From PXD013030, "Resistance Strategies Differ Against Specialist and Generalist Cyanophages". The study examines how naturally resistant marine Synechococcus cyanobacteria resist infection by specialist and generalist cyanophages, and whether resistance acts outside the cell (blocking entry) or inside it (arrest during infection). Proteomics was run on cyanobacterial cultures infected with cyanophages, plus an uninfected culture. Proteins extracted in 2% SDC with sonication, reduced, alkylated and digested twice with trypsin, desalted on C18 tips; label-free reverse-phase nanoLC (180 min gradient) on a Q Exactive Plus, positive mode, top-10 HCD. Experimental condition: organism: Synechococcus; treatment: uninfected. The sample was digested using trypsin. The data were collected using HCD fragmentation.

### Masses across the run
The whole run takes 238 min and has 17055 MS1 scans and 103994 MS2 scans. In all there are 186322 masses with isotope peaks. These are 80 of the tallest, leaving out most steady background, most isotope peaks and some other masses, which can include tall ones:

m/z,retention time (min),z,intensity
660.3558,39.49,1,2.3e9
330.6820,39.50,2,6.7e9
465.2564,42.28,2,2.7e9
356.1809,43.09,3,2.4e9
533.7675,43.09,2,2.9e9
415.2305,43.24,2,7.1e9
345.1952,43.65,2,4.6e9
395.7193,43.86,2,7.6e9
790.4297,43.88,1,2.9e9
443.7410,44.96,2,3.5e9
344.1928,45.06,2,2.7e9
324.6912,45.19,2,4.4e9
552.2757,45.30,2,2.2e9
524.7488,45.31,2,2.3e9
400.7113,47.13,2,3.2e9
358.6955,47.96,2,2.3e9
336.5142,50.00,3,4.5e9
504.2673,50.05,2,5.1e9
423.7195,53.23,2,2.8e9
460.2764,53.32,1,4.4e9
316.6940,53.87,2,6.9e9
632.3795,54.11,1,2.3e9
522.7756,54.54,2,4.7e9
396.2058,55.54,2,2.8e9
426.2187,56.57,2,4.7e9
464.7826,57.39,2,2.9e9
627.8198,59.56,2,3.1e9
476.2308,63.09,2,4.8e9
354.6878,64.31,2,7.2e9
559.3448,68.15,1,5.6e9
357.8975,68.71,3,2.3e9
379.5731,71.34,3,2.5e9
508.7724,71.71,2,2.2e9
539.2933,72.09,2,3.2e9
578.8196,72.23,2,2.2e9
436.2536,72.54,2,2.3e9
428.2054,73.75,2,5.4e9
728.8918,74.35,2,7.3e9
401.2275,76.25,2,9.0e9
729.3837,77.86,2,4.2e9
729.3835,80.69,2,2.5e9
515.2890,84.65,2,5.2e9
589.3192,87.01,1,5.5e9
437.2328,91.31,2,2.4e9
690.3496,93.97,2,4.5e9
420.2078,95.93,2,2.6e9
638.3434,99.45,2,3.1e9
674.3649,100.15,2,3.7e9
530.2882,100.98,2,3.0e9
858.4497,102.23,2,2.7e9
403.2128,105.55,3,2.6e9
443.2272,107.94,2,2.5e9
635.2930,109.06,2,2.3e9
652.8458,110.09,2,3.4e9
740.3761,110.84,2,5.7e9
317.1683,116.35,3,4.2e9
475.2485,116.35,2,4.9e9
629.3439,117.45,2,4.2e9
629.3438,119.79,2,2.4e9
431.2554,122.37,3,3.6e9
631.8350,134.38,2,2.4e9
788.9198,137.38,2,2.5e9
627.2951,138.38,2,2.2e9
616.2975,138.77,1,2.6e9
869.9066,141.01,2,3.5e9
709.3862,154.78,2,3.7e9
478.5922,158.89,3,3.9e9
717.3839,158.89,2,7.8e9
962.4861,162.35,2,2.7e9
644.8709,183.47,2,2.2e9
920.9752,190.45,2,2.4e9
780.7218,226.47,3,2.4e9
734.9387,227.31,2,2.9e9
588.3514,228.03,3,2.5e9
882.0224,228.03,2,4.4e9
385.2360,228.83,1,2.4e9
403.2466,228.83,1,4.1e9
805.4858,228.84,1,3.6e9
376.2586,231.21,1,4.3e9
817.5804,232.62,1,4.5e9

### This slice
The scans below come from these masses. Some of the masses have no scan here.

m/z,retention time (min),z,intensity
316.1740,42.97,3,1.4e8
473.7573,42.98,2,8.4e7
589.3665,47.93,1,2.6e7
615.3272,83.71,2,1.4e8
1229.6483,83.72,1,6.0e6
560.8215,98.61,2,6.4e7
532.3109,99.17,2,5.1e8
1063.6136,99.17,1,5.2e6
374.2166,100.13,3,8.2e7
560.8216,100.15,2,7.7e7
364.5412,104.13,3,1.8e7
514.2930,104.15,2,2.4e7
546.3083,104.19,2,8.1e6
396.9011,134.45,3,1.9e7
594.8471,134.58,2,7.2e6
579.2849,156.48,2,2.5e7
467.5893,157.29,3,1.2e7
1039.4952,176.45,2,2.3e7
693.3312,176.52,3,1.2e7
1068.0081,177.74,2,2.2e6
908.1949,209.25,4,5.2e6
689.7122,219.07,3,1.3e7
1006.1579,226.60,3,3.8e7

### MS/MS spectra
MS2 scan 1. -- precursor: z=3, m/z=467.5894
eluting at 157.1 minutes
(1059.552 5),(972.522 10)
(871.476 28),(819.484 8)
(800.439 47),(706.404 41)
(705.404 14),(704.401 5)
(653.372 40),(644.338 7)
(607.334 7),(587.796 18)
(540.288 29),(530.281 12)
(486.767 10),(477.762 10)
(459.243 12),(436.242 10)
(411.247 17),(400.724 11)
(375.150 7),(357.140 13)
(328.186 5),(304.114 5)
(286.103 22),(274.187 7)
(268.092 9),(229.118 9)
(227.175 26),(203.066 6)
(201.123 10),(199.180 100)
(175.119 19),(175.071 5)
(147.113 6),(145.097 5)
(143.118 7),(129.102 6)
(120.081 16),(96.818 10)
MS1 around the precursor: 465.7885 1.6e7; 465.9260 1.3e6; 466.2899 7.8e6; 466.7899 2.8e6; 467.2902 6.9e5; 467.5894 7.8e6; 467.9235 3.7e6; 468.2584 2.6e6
Best candidate: LLDSTAFLEHVR
P(correct): 0.99
Next best: none
Peak assignments:
a2+ 199.180
y6+ 800.439
y5+ 653.372
y4+ 540.288
y7+ 871.476
b2+ 227.175
int. DST-H2O 286.103
y1+ 175.119
y10++ 587.796
y3+ 411.247
imm. F 120.081
b5+ 530.281
y6++ 400.724
y7++ 436.242
int. LD-CO 201.123
y8-H2O++ 477.762
y8++ 486.767
y8+ 972.522
int. LD 229.118
y2+ 274.187
int. DSTA 375.150
y11++ 644.338
int. DS 203.066
int. DST 304.114
int. DS-CO 175.071
y9+ 1059.552

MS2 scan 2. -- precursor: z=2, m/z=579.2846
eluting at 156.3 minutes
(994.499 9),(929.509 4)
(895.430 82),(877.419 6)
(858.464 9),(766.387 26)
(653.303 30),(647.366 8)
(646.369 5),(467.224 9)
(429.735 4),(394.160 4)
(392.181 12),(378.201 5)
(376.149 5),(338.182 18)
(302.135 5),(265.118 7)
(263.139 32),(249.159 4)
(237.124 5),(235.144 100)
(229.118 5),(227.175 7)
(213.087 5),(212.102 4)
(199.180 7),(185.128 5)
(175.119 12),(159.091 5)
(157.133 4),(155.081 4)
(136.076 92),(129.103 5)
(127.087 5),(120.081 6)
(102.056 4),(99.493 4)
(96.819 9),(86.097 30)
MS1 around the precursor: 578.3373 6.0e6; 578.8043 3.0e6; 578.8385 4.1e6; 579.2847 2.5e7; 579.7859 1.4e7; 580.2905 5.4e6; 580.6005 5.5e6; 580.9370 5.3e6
Best candidate: YVELWEYR
P(correct): 0.99
Next best: none
Peak assignments:
a2+ 235.144
imm. Y 136.076
y6+ 895.430
b2+ 263.139
imm. L/I 86.097
y4+ 653.303
y5+ 766.387
y2+ 338.182
b3+ 392.181
y1+ 175.119
y7+ 994.499
y3+ 467.224
y6-H2O+ 877.419
imm. W 159.091
int. VE 229.118
imm. E 102.056

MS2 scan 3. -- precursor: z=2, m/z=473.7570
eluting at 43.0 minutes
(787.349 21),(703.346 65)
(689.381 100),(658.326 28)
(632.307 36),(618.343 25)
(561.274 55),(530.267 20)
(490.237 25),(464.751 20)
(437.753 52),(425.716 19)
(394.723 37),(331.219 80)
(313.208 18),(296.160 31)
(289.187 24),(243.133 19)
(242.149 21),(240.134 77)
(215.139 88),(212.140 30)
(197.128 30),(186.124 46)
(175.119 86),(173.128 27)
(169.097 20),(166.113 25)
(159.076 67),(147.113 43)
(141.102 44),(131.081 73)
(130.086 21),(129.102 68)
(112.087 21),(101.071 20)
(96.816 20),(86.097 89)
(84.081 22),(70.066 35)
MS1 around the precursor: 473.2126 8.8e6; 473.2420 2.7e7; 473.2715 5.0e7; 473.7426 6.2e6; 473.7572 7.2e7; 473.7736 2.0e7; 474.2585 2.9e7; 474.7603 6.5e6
Best candidate: SALQTDRR
P(correct): 0.90
Next best: none
Peak assignments:
imm. L/I 86.097
y1+ 175.119
y2+ 331.219
a2+ 131.081
b2+ 159.076
y6++ 394.723
y5-NH3+ 658.326
imm. R-NH3 112.087
y4-NH3+ 530.267
precursor-H2O++ 464.751
imm. Q 101.071
y2-H2O+ 313.208

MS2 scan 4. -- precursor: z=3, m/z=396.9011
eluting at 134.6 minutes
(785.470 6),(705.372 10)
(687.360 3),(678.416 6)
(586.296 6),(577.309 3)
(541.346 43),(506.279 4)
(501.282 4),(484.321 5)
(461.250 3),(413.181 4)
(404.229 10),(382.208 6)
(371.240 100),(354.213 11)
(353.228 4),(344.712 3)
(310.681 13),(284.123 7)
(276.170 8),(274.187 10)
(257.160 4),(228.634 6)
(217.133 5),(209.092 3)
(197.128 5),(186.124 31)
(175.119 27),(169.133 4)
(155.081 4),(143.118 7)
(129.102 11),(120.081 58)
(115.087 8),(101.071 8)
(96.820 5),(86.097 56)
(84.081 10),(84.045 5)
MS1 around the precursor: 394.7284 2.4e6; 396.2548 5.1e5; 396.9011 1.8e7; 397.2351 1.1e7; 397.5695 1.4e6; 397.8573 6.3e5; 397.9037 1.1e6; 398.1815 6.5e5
Best candidate: FKQPFGLPVR
P(correct): 0.99
Next best: none
Peak assignments:
y3+ 371.240
imm. F 120.081
imm. L/I 86.097
y5+ 541.346
y3++ 186.124
y1+ 175.119
y3-NH3+ 354.213
b3+ 404.229
imm. K-NH3 84.081
b6+ 705.372
y2+ 274.187
b2+ 276.170
imm. Q 101.071
y7+ 785.470
imm. Q-NH3 84.045
y4+ 484.321
int. PV 197.128
y3-H2O+ 353.228
int. PV-CO 169.133
b4+ 501.282
y2-NH3+ 257.160
y6++ 344.712
b6-H2O+ 687.360

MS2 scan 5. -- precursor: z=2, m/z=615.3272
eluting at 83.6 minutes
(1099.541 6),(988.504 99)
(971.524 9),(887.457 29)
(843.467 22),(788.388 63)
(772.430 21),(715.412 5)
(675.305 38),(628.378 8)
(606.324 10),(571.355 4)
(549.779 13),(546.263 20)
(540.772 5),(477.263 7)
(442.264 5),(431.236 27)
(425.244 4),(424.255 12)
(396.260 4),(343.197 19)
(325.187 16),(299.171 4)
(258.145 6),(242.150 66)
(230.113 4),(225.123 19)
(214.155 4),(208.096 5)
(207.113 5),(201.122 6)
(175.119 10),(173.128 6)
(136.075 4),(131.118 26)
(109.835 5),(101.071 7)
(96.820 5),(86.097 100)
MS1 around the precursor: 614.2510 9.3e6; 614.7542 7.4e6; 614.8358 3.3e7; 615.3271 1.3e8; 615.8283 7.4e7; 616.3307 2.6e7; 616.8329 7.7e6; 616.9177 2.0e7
Best candidate: IQTVLEDGGAAR
P(correct): 0.99
Next best: none
Peak assignments:
imm. L/I 86.097
y10+ 988.504
b2+ 242.150
y8+ 788.388
y7+ 675.305
y9+ 887.457
y5+ 431.236
y6+ 546.263
b2-NH3+ 225.123
b3+ 343.197
b3-H2O+ 325.187
y11-H2O++ 549.779
b4-H2O+ 424.255
precursor-H2O++ 606.324
y1+ 175.119
imm. Q 101.071
int. TV-CO 173.128
int. TV 201.122
y11-NH3+ 1099.541
b4+ 442.264
a2+ 214.155
int. QT 230.113

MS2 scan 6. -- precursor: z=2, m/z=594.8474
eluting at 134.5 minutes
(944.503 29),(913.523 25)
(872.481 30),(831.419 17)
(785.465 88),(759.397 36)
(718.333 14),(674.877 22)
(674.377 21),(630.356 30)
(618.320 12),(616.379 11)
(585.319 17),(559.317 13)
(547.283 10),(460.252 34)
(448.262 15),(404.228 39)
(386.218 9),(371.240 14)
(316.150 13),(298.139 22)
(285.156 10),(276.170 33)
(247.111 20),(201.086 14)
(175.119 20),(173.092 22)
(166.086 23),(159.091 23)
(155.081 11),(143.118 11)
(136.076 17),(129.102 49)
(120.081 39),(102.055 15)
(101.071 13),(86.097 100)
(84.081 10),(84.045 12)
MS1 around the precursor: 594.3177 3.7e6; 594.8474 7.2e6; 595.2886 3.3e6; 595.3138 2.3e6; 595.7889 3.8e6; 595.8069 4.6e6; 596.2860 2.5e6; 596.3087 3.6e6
The same neutral mass as scan 4, at another charge and at about the same time. Recurring here: scan 4's b2+, b3+, y1+, y3+ and y7+.
Best candidate: FKQPFGLPVR
P(correct): 0.90
Next best: none
Peak assignments:
imm. L/I 86.097
y7+ 785.465
b3+ 404.228
imm. F 120.081
b2+ 276.170
y8+ 913.523
y1+ 175.119
y3+ 371.240
imm. Q 101.071
imm. Q-NH3 84.045
imm. K-NH3 84.081
b3-H2O+ 386.218

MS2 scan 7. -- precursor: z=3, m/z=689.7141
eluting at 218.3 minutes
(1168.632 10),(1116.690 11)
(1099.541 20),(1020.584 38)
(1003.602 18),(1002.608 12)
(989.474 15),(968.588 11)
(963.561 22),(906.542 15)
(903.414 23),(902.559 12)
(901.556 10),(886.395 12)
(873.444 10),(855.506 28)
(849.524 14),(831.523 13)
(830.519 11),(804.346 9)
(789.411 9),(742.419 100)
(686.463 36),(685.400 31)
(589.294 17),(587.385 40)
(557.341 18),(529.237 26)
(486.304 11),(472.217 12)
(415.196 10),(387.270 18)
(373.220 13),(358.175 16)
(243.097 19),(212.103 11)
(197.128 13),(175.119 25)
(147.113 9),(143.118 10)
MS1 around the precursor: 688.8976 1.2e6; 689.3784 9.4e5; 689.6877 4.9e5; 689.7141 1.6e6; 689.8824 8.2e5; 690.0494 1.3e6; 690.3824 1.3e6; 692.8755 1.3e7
Best candidate: AFNDAGIDVPVILGGAALTPR
P(correct): 0.99
Next best: none
Peak assignments:
y8+ 742.419
y7+ 685.400
y9+ 855.506
y1+ 175.119
b9+ 903.414
b11+ 1099.541
y5+ 557.341
y3+ 373.220
b9-NH3+ 886.395
y4+ 486.304
y10+ 968.588
b8+ 804.346

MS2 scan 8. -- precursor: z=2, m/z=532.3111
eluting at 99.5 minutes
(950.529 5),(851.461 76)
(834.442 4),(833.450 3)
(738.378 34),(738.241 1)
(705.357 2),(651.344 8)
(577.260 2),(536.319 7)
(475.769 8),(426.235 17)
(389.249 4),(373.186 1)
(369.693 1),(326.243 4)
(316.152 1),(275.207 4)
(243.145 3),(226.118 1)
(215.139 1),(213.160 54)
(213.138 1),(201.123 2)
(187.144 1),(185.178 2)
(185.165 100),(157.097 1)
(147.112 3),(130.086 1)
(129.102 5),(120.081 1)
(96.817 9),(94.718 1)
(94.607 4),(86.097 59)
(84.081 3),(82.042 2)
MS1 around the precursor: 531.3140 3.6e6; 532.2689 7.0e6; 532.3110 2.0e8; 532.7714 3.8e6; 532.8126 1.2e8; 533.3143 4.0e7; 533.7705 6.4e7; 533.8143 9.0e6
Best candidate: LVLSDFNKK
P(correct): 0.99
Next best: none
Peak assignments:
a2+ 185.165
y7+ 851.461
imm. L/I 86.097
b2+ 213.160
y6+ 738.378
y7++ 426.235
y8++ 475.769
y5+ 651.344
y4+ 536.319
y1-H2O+ 129.102
y8+ 950.529
y7-NH3+ 834.442
y3+ 389.249
y2+ 275.207
b3+ 326.243
y1+ 147.112
int. NK 243.145
imm. K-NH3 84.081
y7-H2O+ 833.450
int. LS 201.123
y6++ 369.693
int. LSD 316.152
y1-NH3+ 130.086
imm. F 120.081

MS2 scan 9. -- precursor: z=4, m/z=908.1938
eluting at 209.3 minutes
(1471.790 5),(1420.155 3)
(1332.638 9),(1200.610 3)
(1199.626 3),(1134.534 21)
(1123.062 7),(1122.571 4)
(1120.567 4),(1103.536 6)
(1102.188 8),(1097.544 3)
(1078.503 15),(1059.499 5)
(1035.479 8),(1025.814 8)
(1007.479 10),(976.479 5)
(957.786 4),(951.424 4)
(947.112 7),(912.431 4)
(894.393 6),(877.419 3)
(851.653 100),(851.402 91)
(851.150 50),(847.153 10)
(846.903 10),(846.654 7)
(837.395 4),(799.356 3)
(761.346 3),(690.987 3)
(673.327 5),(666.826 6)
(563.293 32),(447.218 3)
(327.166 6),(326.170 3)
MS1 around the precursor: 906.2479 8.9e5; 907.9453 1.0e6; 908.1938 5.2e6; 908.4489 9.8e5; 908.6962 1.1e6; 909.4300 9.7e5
Best candidate: LIPAGTGFSGFEEELQ(deam)KEAGPHPDILSEDPAGYR at M+1
P(correct): 0.35
Next best: LIPAGTGFSGFEEELQKEAGPHPDILSEDPAGYR at M+2 (confidence 0.20)
A deamidated peptide is hard to tell from a heavier isotope of the unmodified one.
Peak assignments (first sequence):
y32++++ isotope 851.653
y32++++ 851.402
y5+ 563.293
y9+ 1007.479
y12+ 1332.638
y8+ 894.393
y10-NH3+ 1103.536
y12++ 666.826
y18++ 976.479
y10+ 1120.567
y17++ 912.431
y20++ 1097.544

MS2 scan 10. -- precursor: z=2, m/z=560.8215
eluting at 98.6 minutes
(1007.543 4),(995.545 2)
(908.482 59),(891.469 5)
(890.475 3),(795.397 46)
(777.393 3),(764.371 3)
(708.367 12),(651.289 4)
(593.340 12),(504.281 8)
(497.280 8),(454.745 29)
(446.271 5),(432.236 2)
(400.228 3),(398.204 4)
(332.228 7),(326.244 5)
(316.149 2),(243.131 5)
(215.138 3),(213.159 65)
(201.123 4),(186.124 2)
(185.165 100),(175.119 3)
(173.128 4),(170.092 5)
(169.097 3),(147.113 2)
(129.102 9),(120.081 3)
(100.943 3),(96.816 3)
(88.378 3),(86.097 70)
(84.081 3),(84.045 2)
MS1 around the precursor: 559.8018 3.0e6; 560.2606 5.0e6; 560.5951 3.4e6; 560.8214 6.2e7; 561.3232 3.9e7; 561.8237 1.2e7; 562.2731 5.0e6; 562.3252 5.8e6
Relative to scan 8, this peptide measures about 57.02 Da heavier. Shared peaks include scan 8's b2+, b3+ and y1+. Shifted by that mass: that scan's y2+ to 332.228, y3+ to 446.271, y4+ to 593.340, y5+ to 708.367, y6+ to 795.397.
Best candidate: LVLSDFNK(cam)K
P(correct): 0.90
Next best: none
Peak assignments:
a2+ 185.165
imm. L/I 86.097
b2+ 213.159
y7+ 908.482
y6+ 795.397
y7++ 454.745
y4+ 593.340
y5+ 708.367
y1-H2O+ 129.102
y8++ 504.281
y2+ 332.228
b3+ 326.244
y3+ 446.271
int. LS-CO 173.128
y8+ 1007.543
y6++ 398.204
int. LS 201.123
imm. K-NH3 84.081
imm. F 120.081
y6-H2O+ 777.393
y7-H2O+ 890.475
y1+ 147.113
int. LSD 316.149

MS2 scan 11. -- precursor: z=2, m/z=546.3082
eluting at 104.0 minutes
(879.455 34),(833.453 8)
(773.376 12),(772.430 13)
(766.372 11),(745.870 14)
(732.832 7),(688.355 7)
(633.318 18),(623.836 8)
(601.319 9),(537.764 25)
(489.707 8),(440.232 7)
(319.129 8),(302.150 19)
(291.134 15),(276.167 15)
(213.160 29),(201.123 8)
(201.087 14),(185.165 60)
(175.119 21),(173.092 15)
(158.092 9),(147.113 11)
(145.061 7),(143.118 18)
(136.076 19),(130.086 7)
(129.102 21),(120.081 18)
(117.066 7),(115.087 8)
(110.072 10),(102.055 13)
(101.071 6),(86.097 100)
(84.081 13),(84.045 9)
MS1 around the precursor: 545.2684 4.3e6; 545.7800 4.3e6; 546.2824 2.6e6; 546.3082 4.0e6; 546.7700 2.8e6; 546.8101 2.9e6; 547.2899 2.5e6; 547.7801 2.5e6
Best candidate: LVLS(fo)DFNKK
P(correct): 0.25
Next best: LVLSDFNK(fo)K (confidence 0.10)
The site of the modification is ambiguous.
Peak assignments (first sequence):
imm. L/I 86.097
a2+ 185.165
y7+ 879.455
b2+ 213.160
y1-H2O+ 129.102
imm. F 120.081
imm. K-NH3 84.081
y1+ 147.113
y6+ 766.372
y7++ 440.232
y1-NH3+ 130.086

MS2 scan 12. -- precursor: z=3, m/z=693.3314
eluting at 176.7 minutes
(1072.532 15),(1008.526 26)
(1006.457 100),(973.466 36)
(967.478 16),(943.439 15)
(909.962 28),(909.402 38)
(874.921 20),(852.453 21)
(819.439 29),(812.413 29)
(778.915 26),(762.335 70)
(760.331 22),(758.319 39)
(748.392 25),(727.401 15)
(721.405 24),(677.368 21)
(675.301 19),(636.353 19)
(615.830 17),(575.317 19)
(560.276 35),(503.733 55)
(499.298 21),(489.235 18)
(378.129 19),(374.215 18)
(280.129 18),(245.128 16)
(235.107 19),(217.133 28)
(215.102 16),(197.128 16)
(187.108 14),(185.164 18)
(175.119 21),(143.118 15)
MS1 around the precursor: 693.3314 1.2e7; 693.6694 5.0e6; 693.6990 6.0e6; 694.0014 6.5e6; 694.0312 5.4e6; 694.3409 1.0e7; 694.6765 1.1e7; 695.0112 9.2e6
Best candidate: LVGTDLQMDVPFSDADQAR
P(correct): 0.99
Next best: none
Peak assignments:
y9+ 1006.457
y7+ 762.335
y9++ 503.733
y8+ 909.402
b9+ 973.466
y5+ 560.276
int. PF-CO 217.133
y1+ 175.119
y6+ 675.301
int. FS 235.107
y3+ 374.215
y4+ 489.235
a2+ 185.164
int. VP 197.128
int. PF 245.128
int. DV 215.102
b7+ 727.401
b10+ 1072.532
int. DV-CO 187.108

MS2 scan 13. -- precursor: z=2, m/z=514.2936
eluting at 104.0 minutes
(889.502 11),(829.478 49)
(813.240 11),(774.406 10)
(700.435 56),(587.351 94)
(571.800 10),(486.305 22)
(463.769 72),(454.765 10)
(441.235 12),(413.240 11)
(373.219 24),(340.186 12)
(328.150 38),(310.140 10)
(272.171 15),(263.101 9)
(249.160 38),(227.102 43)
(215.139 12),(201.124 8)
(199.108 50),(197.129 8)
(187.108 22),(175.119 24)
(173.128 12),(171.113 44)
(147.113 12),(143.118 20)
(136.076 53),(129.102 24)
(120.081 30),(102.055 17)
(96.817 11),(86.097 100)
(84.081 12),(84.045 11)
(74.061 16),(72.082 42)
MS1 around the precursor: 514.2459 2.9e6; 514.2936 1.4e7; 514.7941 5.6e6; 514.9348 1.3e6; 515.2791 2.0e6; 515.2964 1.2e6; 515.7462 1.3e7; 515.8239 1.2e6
Best candidate: TPEITLTPR
P(correct): 0.99
Next best: none
Peak assignments:
imm. L/I 86.097
y5+ 587.351
y8++ 463.769
y6+ 700.435
b2+ 199.108
y7+ 829.478
a2+ 171.113
int. PE 227.102
b3+ 328.150
y3+ 373.219
y1+ 175.119
y4+ 486.305
imm. E 102.055
a1+ 74.061
y2+ 272.171
b4+ 441.235
int. PEI 340.186
int. IT 215.139
a4+ 413.240
imm. E-H2O 84.045
y8-H2O++ 454.765
b3-H2O+ 310.140
int. IT-H2O 197.129

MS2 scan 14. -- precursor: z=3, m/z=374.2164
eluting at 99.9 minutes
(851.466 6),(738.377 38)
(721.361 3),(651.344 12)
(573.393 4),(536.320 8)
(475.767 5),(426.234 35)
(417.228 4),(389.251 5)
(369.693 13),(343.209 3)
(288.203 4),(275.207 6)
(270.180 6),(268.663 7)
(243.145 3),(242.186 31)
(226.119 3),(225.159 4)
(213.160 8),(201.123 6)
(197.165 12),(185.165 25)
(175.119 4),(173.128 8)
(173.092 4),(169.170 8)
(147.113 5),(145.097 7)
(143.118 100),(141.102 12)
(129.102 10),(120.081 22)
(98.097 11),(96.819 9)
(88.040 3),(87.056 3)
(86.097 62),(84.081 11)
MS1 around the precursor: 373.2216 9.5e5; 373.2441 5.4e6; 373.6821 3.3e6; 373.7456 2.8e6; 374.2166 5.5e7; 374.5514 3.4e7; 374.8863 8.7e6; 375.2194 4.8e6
Relative to scan 8, the neutral mass is about 57.02 Da heavier. Recurring here: that scan's y3+, y4+, y5+, y6+, y6++, y7+, y7++ and y8++. Shifted by that mass: scan 8's b2+ to 270.180.
Best candidate: (cam)-LVLSDFNKK
P(correct): 0.85
Next best: none
Peak assignments:
a1+ 143.118
imm. L/I 86.097
y6+ 738.377
y7++ 426.234
a2+ 242.186
int. VL-CO 185.165
imm. F 120.081
y6++ 369.693
y5+ 651.344
imm. K-NH3 84.081
y1-H2O+ 129.102
int. VL 213.160
y4+ 536.320
int. LS-CO 173.128
y4++ 268.663
b2+ 270.180
int. LS 201.123
y2+ 275.207
y7+ 851.466
y8++ 475.767
y3+ 389.251
y1+ 147.113
y7-H2O++ 417.228
imm. N 87.056
int. NK 243.145
imm. D 88.040

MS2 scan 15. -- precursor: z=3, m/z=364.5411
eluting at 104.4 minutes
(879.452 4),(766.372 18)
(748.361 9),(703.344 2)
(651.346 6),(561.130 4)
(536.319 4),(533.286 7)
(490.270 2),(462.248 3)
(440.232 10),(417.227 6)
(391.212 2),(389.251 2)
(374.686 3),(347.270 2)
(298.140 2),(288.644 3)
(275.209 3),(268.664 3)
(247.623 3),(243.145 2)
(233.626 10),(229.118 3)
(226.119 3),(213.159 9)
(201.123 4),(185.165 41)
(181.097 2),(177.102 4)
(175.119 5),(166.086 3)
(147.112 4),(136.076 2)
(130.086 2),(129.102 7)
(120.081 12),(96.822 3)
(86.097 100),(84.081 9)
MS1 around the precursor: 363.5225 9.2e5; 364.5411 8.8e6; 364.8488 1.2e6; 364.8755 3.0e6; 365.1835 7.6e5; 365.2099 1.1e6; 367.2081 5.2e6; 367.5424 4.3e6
Relative to scan 8, this peptide measures about 27.99 Da heavier. The peaks in common include that scan's b2+, y1+, y2+, y3+, y4+ and y5+. Moved by the same mass, divided by the ion's charge: that scan's y6+ to 766.372, y7+ to 879.452, y7++ to 440.232.
Best candidate: LVLS(fo)DFNKK
P(correct): 0.90
Next best: none
Peak assignments:
imm. L/I 86.097
a2+ 185.165
y6+ 766.372
imm. F 120.081
y7++ 440.232
b2+ 213.159
y6-H2O+ 748.361
imm. K-NH3 84.081
y1-H2O+ 129.102
y5+ 651.346
int. LS(fo)-CO 201.123
y1+ 147.112
y4+ 536.319
y7+ 879.452
y2+ 275.209
int. LS(fo) 229.118
y6-H2O++ 374.686
y4++ 268.664
int. NK 243.145
y1-NH3+ 130.086
y3+ 389.251

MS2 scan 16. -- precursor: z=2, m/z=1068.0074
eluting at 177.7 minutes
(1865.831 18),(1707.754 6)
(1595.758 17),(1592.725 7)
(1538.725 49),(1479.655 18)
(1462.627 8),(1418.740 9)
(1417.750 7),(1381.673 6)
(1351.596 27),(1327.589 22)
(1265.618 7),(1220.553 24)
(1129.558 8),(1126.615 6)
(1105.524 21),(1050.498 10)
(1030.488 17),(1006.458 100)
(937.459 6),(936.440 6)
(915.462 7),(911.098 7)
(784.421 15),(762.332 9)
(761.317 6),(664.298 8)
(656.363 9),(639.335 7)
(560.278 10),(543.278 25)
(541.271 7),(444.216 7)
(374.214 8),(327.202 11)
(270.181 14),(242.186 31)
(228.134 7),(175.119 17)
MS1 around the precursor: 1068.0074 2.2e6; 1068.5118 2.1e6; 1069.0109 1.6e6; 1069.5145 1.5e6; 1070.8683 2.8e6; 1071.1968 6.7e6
Against scan 12, the neutral mass is about 57.03 Da heavier. Recurring here: scan 12's y1+, y3+, y5+, y7+ and y9+. Moved by the same mass: that scan's b7+ to 784.421, b9+ to 1030.488, b10+ to 1129.558.
Best candidate: (cam)-LVGTDLQMDVPFSDADQAR
P(correct): 0.55
Next best: none
Peak assignments:
y9+ 1006.458
a2+ 242.186
y12+ 1351.596
b5+ 543.278
y11+ 1220.553
y10+ 1105.524
y17+ 1865.831
y13+ 1479.655
b9+ 1030.488
y1+ 175.119
b7+ 784.421
b2+ 270.181
b3+ 327.202
y5+ 560.278
y7+ 762.332
b6+ 656.363
y3+ 374.214
y13-NH3+ 1462.627
b10+ 1129.558
b8+ 915.462
y14+ 1592.725
y15+ 1707.754

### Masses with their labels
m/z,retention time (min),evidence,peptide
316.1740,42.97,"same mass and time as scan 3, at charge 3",SALQTDRR
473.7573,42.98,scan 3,SALQTDRR
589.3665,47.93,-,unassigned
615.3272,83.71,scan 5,IQTVLEDGGAAR
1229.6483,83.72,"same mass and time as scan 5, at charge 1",IQTVLEDGGAAR
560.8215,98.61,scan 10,LVLSDFNK(cam)K
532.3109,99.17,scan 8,LVLSDFNKK
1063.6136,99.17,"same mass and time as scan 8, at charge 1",LVLSDFNKK
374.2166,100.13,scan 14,(cam)-LVLSDFNKK
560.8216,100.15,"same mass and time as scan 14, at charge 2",(cam)-LVLSDFNKK
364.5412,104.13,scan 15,LVLS(fo)DFNKK
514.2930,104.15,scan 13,TPEITLTPR
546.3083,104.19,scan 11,LVLS(fo)DFNKK (only a guess)
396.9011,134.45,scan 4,FKQPFGLPVR
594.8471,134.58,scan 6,FKQPFGLPVR
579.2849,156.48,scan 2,YVELWEYR
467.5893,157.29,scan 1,LLDSTAFLEHVR
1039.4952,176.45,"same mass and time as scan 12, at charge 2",LVGTDLQMDVPFSDADQAR
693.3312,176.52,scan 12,LVGTDLQMDVPFSDADQAR
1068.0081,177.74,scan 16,(cam)-LVGTDLQMDVPFSDADQAR (uncertain)
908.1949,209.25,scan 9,LIPAGTGFSGFEEELQ(deam)KEAGPHPDILSEDPAGYR at M+1 (only a guess)
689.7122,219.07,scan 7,AFNDAGIDVPVILGGAALTPR
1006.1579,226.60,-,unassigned